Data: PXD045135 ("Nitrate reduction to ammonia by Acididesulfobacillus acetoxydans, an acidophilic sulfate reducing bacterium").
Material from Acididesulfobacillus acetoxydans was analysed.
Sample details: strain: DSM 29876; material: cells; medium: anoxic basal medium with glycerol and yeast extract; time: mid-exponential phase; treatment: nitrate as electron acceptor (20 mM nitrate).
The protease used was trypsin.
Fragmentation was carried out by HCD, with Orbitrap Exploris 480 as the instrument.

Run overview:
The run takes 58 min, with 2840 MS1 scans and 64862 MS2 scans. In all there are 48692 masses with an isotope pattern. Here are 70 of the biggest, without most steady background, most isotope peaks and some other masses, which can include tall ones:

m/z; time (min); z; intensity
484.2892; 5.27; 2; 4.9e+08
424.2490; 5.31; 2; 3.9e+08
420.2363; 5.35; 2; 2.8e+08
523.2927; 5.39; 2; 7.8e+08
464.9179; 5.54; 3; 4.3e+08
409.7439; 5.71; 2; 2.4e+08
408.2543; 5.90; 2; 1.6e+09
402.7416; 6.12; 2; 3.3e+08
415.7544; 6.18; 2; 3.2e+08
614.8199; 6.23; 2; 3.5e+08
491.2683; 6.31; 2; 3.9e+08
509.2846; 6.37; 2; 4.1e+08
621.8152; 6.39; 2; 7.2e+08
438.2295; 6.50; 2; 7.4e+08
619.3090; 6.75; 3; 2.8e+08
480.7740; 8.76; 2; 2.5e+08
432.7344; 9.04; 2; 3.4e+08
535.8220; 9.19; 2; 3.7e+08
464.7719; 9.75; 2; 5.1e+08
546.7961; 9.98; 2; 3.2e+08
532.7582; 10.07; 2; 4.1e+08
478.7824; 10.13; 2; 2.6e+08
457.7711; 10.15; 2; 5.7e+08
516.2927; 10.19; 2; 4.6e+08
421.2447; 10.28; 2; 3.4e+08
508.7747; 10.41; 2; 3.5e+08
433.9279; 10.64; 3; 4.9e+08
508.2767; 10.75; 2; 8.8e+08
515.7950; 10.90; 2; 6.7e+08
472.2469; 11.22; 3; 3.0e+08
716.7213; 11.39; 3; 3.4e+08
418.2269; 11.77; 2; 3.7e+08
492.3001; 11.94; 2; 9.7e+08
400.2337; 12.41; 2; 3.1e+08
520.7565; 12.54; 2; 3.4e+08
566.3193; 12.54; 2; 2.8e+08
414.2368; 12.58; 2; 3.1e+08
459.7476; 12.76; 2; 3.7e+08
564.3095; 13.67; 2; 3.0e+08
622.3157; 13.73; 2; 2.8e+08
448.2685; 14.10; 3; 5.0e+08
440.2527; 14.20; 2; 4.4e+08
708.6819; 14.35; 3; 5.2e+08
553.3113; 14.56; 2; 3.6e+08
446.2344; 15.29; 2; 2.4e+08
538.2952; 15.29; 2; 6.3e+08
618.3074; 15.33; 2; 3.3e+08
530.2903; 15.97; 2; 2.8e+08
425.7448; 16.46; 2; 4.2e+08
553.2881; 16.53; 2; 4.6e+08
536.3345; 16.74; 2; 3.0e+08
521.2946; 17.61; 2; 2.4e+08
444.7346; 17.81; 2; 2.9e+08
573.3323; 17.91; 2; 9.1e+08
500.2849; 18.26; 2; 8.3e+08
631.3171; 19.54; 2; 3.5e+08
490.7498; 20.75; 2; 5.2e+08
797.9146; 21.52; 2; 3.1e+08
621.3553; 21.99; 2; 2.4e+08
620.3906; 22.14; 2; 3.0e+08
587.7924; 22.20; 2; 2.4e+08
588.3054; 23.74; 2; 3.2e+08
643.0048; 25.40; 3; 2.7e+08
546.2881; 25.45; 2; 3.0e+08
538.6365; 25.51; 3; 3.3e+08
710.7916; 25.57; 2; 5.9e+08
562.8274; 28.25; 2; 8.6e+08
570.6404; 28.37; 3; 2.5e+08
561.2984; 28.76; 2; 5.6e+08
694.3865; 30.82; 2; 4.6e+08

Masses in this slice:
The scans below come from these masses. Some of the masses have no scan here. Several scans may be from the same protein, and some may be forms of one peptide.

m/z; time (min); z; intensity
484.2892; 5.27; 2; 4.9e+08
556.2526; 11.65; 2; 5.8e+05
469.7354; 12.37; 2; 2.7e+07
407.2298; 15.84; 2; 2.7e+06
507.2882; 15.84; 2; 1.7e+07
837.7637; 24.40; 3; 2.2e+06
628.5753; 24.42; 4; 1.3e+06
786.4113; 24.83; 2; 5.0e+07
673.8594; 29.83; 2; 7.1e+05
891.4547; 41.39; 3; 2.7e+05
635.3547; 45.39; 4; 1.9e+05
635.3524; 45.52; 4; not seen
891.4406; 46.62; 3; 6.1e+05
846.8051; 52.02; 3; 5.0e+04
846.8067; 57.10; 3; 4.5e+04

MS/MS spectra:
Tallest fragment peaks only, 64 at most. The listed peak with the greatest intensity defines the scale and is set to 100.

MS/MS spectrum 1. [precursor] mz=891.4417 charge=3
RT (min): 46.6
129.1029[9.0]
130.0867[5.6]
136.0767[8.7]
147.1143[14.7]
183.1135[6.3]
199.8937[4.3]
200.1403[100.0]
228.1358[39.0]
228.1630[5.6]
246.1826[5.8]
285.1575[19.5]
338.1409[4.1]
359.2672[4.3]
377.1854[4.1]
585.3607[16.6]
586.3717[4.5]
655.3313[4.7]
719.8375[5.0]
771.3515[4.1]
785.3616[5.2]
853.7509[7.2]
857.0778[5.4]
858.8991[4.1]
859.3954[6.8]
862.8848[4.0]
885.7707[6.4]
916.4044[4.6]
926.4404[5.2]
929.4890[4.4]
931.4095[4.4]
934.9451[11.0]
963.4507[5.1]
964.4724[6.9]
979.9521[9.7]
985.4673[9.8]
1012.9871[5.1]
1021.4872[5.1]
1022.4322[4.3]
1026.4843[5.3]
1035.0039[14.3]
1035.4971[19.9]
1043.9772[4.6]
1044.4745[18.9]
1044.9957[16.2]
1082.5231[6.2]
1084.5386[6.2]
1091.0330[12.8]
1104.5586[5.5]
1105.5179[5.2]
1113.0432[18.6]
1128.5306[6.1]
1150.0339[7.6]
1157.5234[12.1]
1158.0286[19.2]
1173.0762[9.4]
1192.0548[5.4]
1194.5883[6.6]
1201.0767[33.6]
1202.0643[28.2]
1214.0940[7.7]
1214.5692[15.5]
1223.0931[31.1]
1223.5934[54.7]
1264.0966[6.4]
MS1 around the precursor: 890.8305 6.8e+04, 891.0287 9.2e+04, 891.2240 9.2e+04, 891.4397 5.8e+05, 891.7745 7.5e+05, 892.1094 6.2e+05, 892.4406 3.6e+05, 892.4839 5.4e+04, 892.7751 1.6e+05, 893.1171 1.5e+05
Ranked matches: {"NIGYGVVTPQLEEMFLEEPELVK plus a potassium ion in place of a proton (+37.956 Da), site not determined": "90%"}
Protein: Stage IV sporulation protein A (DEACI_2607, A0A8S0Y3G1)
Marked peaks: y1 +K (147.1143); y2 +V (246.1826); y3 +L (359.2672); y5 +PE (585.3607); y15^2 (934.9451); y16^2 +T (985.4673); y17^2 +V (1035.0039); y18^2 +V (1084.5386); y19^2 +G (1113.0432); y20^2 +Y (1194.5883); y21^2 +G (1223.0931); b2 +NI (228.1358); b3 +G (285.1575); y1-18 (129.1029); y1-17 (130.0867); y15-17^2 (926.4404); y17-17^2 (1026.4843); y21-18^2 (1214.0940); y21-17^2 (1214.5692); a2 (200.1403); p-17^3 (885.7707); int GYGV (377.1854); immonium Y (136.0767); y17^2 13C (1035.4971); y21^2 13C (1223.5934)

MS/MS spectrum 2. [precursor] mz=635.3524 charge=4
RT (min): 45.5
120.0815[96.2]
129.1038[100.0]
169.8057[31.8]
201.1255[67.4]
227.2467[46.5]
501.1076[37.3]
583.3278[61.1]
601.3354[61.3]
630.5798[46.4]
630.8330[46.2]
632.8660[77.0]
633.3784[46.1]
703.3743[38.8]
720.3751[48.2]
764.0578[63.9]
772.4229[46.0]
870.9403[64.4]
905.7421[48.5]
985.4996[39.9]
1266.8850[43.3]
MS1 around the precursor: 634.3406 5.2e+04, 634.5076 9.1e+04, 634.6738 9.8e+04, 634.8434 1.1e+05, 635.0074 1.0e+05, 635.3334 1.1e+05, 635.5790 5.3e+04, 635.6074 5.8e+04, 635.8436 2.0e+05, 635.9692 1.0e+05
Ranked matches: {"KVITDHSTIGIVVTTDGSITDIPR": "60%"}
Protein: Stage IV sporulation protein A (DEACI_2607, A0A8S0Y3G1), if the peptide is right
Marked peaks: y5 (601.3354); y15^2 (772.4229); b11^2 (583.3278); b12^2 +V (632.8660)

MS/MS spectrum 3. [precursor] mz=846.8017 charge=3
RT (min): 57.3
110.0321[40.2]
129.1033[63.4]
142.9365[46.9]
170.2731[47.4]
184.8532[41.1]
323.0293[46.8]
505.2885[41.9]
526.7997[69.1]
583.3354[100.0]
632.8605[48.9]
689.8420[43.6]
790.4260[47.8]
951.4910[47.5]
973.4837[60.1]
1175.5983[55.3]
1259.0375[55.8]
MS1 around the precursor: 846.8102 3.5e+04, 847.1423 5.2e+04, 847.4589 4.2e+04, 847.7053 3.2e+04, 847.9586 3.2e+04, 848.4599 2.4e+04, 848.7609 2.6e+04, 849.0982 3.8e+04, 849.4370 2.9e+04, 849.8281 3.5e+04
Ranked matches: {"KVITDHSTIGIVVTTDGSITDIPR": "60%"}
Protein: Stage IV sporulation protein A (DEACI_2607, A0A8S0Y3G1), if the peptide is right
Marked peaks: y9 (973.4837); y11 +TT (1175.5983); b10^2 (526.7997); b11^2 +I (583.3354); b12^2 +V (632.8605)

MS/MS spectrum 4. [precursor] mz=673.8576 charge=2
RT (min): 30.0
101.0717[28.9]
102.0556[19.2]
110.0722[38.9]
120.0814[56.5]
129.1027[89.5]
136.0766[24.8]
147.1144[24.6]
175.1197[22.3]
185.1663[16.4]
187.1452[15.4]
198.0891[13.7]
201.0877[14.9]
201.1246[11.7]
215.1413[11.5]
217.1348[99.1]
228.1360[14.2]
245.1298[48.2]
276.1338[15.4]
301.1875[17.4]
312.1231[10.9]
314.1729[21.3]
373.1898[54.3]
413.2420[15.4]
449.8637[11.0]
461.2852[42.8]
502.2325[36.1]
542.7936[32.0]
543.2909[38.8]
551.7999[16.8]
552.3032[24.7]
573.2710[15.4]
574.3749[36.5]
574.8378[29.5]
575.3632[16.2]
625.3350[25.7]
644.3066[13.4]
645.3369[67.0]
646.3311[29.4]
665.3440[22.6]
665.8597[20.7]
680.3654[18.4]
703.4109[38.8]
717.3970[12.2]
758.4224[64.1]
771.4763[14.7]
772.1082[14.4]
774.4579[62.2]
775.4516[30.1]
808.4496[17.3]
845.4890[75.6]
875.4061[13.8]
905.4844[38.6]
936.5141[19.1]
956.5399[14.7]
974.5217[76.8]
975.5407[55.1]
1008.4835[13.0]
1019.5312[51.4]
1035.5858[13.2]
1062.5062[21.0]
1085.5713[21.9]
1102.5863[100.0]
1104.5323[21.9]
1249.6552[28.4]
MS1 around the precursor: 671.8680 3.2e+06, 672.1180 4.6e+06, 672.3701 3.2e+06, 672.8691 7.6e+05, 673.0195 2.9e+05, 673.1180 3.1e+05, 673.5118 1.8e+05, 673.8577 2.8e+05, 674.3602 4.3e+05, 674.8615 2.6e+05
Ranked matches: {"PFQEAAEIGTRK": "99%"}
Protein: Stage IV sporulation protein A (DEACI_2607, A0A8S0Y3G1)
Marked peaks: y1 +K (147.1144); y4 +GTR (461.2852); y5 +I (574.3749); y6 +E (703.4109); y7 +A (774.4579); y8 +A (845.4890); y9 +E (974.5217); y10 +Q (1102.5863); y10^2 (551.7999); y11 +F (1249.6552); y11^2 (625.3350); b2 +PF (245.1298); b3 +Q (373.1898); b4 +E (502.2325); b5 +A (573.2710); b6 +A (644.3066); y1-18 (129.1027); y10-17 (1085.5713); y10-18^2 (542.7936); y10-17^2 (543.2909); a2 (217.1348); p-17^2 (665.3440); int EA (201.0877); int FQ (276.1338); int AEI (314.1729); immonium Q (101.0717); immonium E (102.0556); immonium F (120.0814)

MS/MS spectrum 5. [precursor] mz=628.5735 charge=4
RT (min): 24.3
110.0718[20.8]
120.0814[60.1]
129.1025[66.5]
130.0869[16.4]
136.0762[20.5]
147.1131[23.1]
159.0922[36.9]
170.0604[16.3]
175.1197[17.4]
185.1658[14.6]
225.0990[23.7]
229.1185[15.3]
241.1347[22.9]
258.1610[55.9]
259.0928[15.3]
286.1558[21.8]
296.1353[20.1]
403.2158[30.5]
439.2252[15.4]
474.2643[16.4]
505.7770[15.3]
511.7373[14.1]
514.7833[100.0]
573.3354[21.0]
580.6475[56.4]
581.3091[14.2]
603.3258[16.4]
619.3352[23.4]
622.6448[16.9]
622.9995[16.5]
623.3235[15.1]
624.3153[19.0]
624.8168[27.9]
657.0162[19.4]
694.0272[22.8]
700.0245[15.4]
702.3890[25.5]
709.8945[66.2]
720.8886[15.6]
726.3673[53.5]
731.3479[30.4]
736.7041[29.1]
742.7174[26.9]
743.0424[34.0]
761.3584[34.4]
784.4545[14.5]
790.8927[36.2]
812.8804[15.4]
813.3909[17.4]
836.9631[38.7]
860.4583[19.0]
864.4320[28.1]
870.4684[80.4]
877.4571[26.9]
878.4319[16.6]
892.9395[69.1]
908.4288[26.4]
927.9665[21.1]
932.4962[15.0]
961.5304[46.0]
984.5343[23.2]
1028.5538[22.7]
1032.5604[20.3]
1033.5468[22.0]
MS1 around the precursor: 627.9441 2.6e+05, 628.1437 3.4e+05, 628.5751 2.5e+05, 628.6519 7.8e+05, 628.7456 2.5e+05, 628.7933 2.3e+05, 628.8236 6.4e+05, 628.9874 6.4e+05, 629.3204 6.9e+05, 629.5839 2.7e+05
Ranked matches: {"WVEELDPSHPVRASFEETVRK": "90%"}
Protein: Stage IV sporulation protein A (DEACI_2607, A0A8S0Y3G1)
Marked peaks: y1 +K (147.1131); y12^2 (709.8945); y15^2 +PSH (870.4684); y15^3 (580.6475); y16^2 +D (927.9665); y17^2 +L (984.5343); y19^3 +EE (742.7174); b2 +WV (286.1558); y1-18 (129.1025); y1-17 (130.0869); y10-17^2 (603.3258); a2 (258.1610); p-17^4 (624.3153); immonium H (110.0718); immonium F (120.0814); immonium W (159.0922)

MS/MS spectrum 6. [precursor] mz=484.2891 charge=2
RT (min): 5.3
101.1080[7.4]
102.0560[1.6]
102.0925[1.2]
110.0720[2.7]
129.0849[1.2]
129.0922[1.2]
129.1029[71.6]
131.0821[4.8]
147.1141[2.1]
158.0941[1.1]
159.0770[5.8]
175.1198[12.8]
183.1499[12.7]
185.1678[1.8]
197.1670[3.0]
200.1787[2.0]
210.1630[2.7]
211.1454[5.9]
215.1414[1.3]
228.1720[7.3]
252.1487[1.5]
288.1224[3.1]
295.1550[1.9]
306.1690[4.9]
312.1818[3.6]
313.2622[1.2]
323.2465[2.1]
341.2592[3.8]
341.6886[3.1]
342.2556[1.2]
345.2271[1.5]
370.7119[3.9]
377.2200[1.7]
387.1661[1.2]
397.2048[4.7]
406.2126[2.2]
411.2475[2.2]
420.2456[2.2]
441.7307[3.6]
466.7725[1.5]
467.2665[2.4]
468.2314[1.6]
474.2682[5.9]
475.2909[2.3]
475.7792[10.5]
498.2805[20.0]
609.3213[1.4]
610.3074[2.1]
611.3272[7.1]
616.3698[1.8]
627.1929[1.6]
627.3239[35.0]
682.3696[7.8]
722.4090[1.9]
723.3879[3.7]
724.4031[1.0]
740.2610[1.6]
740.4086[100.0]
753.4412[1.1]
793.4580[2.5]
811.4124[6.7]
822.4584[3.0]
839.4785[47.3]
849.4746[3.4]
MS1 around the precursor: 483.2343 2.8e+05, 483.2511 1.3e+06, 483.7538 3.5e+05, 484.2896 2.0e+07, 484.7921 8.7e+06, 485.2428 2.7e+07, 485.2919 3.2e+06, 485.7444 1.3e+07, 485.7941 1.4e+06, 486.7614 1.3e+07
Ranked matches: {"KVIESVHR": "99%"}
Protein: Stage IV sporulation protein A (DEACI_2607, A0A8S0Y3G1)
Marked peaks: y1 +R (175.1198); y2 +H (312.1818); y3 +V (411.2475); y4 +S (498.2805); y5 +E (627.3239); y6 +I (740.4086); y6^2 (370.7119); y7 +V (839.4785); y7^2 (420.2456); b2 +KV (228.1720); b3 +I (341.2592); b7 (793.4580); y1-17 (158.0941); y2-17 (295.1550); y5-18 (609.3213); y6-17 (723.3879); y7-17 (822.4584); b2-18 (210.1630); b2-17 (211.1454); b3-18 (323.2465); a1 (101.1080); a2 (200.1787); a3 (313.2622); p-18^2 (475.2909); p-17^2 (475.7792); immonium E (102.0560); immonium H (110.0720)
Looks chimeric with: SAEAHEGLR, 2+, precursor 485.24. Ions: b2 (159.0770); b3 (288.1224); y3 (345.2271); y4 (474.2682); y5 (611.3272); y6 (682.3696); y7 (811.4124)

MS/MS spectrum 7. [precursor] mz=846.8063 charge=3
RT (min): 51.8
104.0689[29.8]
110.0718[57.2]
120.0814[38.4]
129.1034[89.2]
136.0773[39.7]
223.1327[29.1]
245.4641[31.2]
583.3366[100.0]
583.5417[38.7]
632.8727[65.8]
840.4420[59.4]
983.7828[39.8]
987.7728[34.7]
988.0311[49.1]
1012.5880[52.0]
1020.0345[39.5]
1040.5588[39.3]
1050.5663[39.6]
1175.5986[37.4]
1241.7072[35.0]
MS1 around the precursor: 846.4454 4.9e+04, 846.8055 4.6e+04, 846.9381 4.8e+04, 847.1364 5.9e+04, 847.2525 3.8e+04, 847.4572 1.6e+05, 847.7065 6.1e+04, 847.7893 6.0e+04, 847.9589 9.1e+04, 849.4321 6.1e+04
Ranked matches: {"KVITDHSTIGIVVTTDGSITDIPR": "60%"}
Protein: Stage IV sporulation protein A (DEACI_2607, A0A8S0Y3G1), if the peptide is right
Marked peaks: y11 (1175.5986); b11^2 (583.3366); b12^2 +V (632.8727); b20^2 (1020.0345); y8-18 (840.4420); immonium H (110.0718)

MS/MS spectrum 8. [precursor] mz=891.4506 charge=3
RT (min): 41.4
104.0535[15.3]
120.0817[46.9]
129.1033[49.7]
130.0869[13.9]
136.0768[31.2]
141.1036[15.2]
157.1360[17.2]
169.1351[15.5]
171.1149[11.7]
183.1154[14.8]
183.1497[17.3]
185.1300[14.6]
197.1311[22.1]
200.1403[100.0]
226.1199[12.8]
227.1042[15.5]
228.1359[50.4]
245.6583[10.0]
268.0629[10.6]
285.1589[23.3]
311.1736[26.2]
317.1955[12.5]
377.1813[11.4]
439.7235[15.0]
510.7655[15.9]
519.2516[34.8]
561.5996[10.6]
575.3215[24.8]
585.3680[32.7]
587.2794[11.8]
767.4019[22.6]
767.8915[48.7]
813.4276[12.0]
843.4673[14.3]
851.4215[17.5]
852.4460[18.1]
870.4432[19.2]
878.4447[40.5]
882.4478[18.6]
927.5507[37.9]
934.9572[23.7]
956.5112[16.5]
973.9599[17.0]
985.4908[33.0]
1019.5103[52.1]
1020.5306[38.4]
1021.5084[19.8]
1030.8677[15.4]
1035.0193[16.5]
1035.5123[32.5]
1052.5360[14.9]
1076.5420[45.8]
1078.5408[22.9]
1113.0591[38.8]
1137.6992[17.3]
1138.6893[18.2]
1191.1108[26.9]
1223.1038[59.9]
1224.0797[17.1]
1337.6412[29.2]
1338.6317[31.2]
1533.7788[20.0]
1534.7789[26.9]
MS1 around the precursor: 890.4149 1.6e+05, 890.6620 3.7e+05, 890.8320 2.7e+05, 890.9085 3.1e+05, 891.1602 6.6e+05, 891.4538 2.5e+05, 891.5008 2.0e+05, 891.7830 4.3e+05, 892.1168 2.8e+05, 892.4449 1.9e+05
Ranked matches: {"NIGYGVVTPQLEEM(+15.99)FLEEPELVK with a sodium ion in place of a proton (+21.982 Da) (unlocalised)": "40%"}
Protein: Stage IV sporulation protein A (DEACI_2607, A0A8S0Y3G1), if the peptide is right
Marked peaks: y5 (585.3680); y7 +EE (843.4673); y15^2 (934.9572); y16^2 +T (985.4908); y17^2 +V (1035.0193); y19^2 +GV (1113.0591); y21^2 +GY (1223.1038); b2 +NI (228.1359); b3 +G (285.1589); y1-18 (129.1033); y1-17 (130.0869); y21-64^2 (1191.1108); b6-17 (587.2794); a2 (200.1403); int FLEE (519.2516); immonium M (104.0535); immonium F (120.0817); immonium Y (136.0768); y17^2 13C (1035.5123)

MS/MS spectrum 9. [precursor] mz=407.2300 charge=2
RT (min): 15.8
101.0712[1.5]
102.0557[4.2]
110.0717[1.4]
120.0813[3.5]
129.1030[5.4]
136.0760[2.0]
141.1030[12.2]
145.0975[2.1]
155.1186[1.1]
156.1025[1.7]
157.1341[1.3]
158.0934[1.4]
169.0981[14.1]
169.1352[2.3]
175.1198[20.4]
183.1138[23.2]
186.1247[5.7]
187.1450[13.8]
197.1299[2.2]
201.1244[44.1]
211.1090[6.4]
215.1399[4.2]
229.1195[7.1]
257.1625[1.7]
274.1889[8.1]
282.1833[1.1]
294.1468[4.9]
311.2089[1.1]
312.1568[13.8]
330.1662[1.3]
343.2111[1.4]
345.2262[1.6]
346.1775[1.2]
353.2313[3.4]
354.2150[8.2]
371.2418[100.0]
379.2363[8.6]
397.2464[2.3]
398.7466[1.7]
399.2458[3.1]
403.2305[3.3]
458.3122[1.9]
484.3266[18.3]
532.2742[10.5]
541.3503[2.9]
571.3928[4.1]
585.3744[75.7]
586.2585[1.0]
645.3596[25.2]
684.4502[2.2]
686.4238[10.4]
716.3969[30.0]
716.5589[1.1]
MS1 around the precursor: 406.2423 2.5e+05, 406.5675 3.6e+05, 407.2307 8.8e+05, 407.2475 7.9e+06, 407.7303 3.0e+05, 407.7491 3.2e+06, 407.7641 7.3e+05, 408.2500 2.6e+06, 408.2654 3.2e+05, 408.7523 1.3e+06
Ranked matches: {"PAIEEVR": "99%"}
Protein: Stage IV sporulation protein A (DEACI_2607, A0A8S0Y3G1)
Marked peaks: y1 +R (175.1198); y2 +V (274.1889); y3 +E (403.2305); y4 +E (532.2742); y5 +I (645.3596); y6 +A (716.3969); b2 +PA (169.0981); b3 +I (282.1833); y1-17 (158.0934); y2-17 (257.1625); a2 (141.1030); immonium E (102.0557)

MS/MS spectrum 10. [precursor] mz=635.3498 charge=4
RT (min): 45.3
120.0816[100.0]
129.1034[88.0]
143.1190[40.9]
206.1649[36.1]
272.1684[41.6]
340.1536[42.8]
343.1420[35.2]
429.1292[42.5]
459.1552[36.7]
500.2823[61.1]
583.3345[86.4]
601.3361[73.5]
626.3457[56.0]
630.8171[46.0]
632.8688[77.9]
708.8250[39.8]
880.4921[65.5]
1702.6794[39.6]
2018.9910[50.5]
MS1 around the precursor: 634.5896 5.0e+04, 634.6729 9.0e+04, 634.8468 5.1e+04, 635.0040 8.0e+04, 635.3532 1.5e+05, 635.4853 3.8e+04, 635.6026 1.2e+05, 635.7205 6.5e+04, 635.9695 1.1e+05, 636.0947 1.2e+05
Ranked matches: {"KVITDHSTIGIVVTTDGSITDIPR": "60%"}
Protein: Stage IV sporulation protein A (DEACI_2607, A0A8S0Y3G1), if the peptide is right
Marked peaks: y2 +PR (272.1684); y4 +DI (500.2823); y5 +T (601.3361); b11^2 (583.3345); b12^2 +V (632.8688)

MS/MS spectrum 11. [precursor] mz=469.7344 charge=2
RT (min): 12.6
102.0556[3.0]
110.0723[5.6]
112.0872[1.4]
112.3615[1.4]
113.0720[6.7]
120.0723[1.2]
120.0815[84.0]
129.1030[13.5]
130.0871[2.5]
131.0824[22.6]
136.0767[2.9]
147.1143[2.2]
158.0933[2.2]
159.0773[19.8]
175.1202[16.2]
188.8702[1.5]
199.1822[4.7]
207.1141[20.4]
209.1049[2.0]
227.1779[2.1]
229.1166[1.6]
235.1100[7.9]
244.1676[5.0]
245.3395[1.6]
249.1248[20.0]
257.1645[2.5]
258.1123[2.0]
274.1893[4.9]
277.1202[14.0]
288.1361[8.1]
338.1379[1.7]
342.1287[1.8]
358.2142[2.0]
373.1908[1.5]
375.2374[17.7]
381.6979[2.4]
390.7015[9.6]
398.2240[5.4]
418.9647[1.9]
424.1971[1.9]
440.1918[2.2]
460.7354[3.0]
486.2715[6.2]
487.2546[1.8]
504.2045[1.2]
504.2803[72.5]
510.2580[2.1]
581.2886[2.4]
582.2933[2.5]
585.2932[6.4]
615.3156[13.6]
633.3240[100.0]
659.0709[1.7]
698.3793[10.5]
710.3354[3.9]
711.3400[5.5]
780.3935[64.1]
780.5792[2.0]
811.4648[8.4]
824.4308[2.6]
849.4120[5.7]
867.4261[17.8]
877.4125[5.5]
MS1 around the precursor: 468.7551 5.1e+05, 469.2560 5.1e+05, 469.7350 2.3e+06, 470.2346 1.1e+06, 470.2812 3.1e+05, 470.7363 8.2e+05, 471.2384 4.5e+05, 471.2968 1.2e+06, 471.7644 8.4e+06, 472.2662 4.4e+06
Ranked matches: {"ASFEETVR": "99%"}
Protein: Stage IV sporulation protein A (DEACI_2607, A0A8S0Y3G1)
Marked peaks: y1 +R (175.1202); y2 +V (274.1893); y3 +T (375.2374); y4 +E (504.2803); y5 +E (633.3240); y6 +F (780.3935); y6^2 (390.7015); y7 +S (867.4261); b2 +AS (159.0773); y1-17 (158.0933); y2-17 (257.1645); y3-17 (358.2142); y4-18 (486.2715); y4-17 (487.2546); y5-18 (615.3156); y6-18^2 (381.6979); y7-18 (849.4120); b3-18 (288.1361); a2 (131.0824); int SF-28 (207.1141); int SF (235.1100); int FE-28 (249.1248); int FE (277.1202); immonium E (102.0556); immonium R-17 (112.0872); immonium F (120.0815)

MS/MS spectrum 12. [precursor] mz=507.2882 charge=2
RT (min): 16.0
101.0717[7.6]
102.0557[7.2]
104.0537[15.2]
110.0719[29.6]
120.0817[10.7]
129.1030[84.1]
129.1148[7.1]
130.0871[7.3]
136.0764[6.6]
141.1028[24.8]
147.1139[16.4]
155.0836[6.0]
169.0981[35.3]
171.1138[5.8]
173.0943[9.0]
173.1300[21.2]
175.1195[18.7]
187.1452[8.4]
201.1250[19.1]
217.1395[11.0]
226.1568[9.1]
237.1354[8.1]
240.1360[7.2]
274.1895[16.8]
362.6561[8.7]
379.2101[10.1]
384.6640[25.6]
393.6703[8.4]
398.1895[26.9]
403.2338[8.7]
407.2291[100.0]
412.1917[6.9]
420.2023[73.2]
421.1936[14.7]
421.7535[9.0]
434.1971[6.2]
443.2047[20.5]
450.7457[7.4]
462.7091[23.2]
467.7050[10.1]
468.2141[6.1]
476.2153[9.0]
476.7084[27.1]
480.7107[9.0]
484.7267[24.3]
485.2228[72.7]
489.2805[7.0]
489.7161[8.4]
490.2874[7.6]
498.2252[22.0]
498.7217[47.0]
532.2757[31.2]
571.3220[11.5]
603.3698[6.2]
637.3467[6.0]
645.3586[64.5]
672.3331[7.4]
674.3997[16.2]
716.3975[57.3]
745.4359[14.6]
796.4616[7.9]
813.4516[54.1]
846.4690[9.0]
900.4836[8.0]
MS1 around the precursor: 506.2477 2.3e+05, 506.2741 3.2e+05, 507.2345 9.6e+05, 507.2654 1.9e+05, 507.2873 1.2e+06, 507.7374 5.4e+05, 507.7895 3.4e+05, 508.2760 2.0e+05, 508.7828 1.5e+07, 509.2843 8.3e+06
Compared with scan 9, the neutral mass is about 200.12 Da heavier. The two peak together, so the shorter may have broken off the longer in the ion source. Recurring here: scan 9's y1, y2, y3, y4, y5 and y6.
Ranked matches: {"LSPAIEEVR": "99%"}
Protein: Stage IV sporulation protein A (DEACI_2607, A0A8S0Y3G1)
Marked peaks: y1 +R (175.1195); y2 +V (274.1895); y3 +E (403.2338); y4 +E (532.2757); y5 +I (645.3586); y6 +A (716.3975); y7 +P (813.4516); y7^2 (407.2291); y8 +S (900.4836); y8^2 (450.7457); b2 +LS (201.1250); a2 (173.1300); immonium E (102.0557); immonium R (129.1148)

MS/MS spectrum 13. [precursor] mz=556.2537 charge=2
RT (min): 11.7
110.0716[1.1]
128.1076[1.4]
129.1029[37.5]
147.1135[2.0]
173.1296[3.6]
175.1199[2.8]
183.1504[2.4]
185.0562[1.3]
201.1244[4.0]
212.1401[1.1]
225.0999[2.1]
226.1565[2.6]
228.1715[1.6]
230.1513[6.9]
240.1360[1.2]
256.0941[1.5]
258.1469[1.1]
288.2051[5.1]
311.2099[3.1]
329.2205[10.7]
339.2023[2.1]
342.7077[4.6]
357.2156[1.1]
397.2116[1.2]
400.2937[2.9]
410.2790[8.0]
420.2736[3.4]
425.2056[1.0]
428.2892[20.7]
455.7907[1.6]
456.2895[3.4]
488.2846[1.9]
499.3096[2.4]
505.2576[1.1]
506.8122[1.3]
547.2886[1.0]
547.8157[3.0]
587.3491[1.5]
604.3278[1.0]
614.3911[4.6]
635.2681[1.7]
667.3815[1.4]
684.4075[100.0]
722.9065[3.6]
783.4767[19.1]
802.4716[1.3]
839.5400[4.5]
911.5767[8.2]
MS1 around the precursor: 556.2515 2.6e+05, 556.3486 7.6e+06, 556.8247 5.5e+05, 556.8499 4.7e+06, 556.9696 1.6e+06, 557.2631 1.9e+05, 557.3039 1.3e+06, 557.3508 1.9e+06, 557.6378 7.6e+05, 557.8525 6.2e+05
Ranked matches: {"EAYLDSEER": "90%"}
Protein: Stage IV sporulation protein A (DEACI_2607, A0A8S0Y3G1)
Marked peaks: y1 +R (175.1199); y5 (635.2681)
Looks chimeric with: VTKVPVAEIR, 2+, precursor 556.35. Ions: b2 (201.1244); y2 (288.2051); b3 (329.2205); b4 (428.2892); y4 (488.2846); y5 (587.3491); y6 (684.4075); y7 (783.4767)

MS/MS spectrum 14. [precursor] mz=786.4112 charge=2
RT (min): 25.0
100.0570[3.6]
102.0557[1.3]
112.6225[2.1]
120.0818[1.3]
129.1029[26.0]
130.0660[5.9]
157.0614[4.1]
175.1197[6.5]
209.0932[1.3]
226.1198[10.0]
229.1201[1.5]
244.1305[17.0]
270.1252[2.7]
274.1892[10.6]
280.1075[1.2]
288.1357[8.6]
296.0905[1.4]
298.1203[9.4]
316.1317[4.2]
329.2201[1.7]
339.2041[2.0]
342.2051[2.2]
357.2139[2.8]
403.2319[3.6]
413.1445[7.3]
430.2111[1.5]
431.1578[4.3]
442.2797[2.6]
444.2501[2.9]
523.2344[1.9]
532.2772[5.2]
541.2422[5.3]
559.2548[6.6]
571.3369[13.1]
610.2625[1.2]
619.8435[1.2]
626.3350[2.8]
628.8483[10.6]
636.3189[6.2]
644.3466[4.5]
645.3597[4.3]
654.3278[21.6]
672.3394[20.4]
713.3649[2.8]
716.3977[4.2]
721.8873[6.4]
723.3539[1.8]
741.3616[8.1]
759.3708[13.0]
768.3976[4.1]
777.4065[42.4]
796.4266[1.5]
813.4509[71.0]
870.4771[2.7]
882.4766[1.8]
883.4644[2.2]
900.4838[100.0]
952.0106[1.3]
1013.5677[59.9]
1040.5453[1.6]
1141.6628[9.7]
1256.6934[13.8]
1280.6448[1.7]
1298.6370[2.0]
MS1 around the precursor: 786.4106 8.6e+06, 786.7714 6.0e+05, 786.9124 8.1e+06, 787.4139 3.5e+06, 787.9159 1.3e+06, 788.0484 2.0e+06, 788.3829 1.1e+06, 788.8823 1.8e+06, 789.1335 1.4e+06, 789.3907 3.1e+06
Relative to scan 12, the neutral mass is about 558.25 Da heavier. The peaks in common include that scan's y1, y2, y3, y4, y5, y6, y7 and y8. Shifted by that mass: scan 12's b2 to 759.3708 (b6 here).
Ranked matches: {"EWDKLSPAIEEVR": "99%"}
Protein: Stage IV sporulation protein A (DEACI_2607, A0A8S0Y3G1)
Marked peaks: y1 +R (175.1197); y2 +V (274.1892); y3 +E (403.2319); y4 +E (532.2772); y5 +I (645.3597); y6 +A (716.3977); y7 +P (813.4509); y8 +S (900.4838); y9 +L (1013.5677); y10 +K (1141.6628); y10^2 (571.3369); y11 +D (1256.6934); y11^2 (628.8483); y12^2 +W (721.8873); b2 +EW (316.1317); b3 +D (431.1578); b4 +K (559.2548); b5 +L (672.3394); b6 +S (759.3708); b9 +PAI (1040.5453); b11 +EE (1298.6370); y7-17 (796.4266); y8-18 (882.4766); y8-17 (883.4644); y11-18^2 (619.8435); b2-18 (298.1203); b3-18 (413.1445); b4-18 (541.2422); b5-18 (654.3278); b6-18 (741.3616); a1 (102.0557); a2 (288.1357); a5 (644.3466); p-18^2 (777.4065); int EV (229.1201); int DK (244.1305); int KLS (329.2201); int DKL (357.2139); int WDK (430.2111); int DKLS (444.2501)

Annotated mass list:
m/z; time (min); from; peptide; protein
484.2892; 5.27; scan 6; KVIESVHR; Stage IV sporulation protein A (A0A8S0Y3G1)
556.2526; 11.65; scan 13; EAYLDSEER; Stage IV sporulation protein A (A0A8S0Y3G1)
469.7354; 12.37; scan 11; ASFEETVR; Stage IV sporulation protein A (A0A8S0Y3G1)
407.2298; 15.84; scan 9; PAIEEVR; Stage IV sporulation protein A (A0A8S0Y3G1)
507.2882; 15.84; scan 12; LSPAIEEVR; Stage IV sporulation protein A (A0A8S0Y3G1)
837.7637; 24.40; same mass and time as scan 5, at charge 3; WVEELDPSHPVRASFEETVRK; Stage IV sporulation protein A (A0A8S0Y3G1)
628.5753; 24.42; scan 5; WVEELDPSHPVRASFEETVRK; Stage IV sporulation protein A (A0A8S0Y3G1)
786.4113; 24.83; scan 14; EWDKLSPAIEEVR; Stage IV sporulation protein A (A0A8S0Y3G1)
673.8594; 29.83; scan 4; PFQEAAEIGTRK; Stage IV sporulation protein A (A0A8S0Y3G1)
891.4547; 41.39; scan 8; NIGYGVVTPQLEEM(+15.99)FLEEPELVK and a sodium ion in place of a proton (+21.982 Da), position not fixed by the fragments (only a guess); Stage IV sporulation protein A (A0A8S0Y3G1), if the peptide is right
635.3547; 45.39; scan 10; KVITDHSTIGIVVTTDGSITDIPR (uncertain); Stage IV sporulation protein A (A0A8S0Y3G1), if the peptide is right
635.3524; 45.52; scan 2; KVITDHSTIGIVVTTDGSITDIPR (uncertain); Stage IV sporulation protein A (A0A8S0Y3G1), if the peptide is right
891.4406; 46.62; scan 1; NIGYGVVTPQLEEMFLEEPELVK + a potassium ion in place of a proton (+37.956 Da) (site open); Stage IV sporulation protein A (A0A8S0Y3G1)
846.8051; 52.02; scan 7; KVITDHSTIGIVVTTDGSITDIPR (uncertain); Stage IV sporulation protein A (A0A8S0Y3G1), if the peptide is right
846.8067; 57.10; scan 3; KVITDHSTIGIVVTTDGSITDIPR (uncertain); Stage IV sporulation protein A (A0A8S0Y3G1), if the peptide is right

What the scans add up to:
- Scans 1, 4, 5, 6, 9, 11, 12, 13 and 14: 9 peptides of Stage IV sporulation protein A (DEACI_2607, A0A8S0Y3G1). These scans cover residues 130-141, 165-173, 250-277 and 351-386 of its 494 residues. Scans 2, 3, 7, 8 and 10 may belong here too.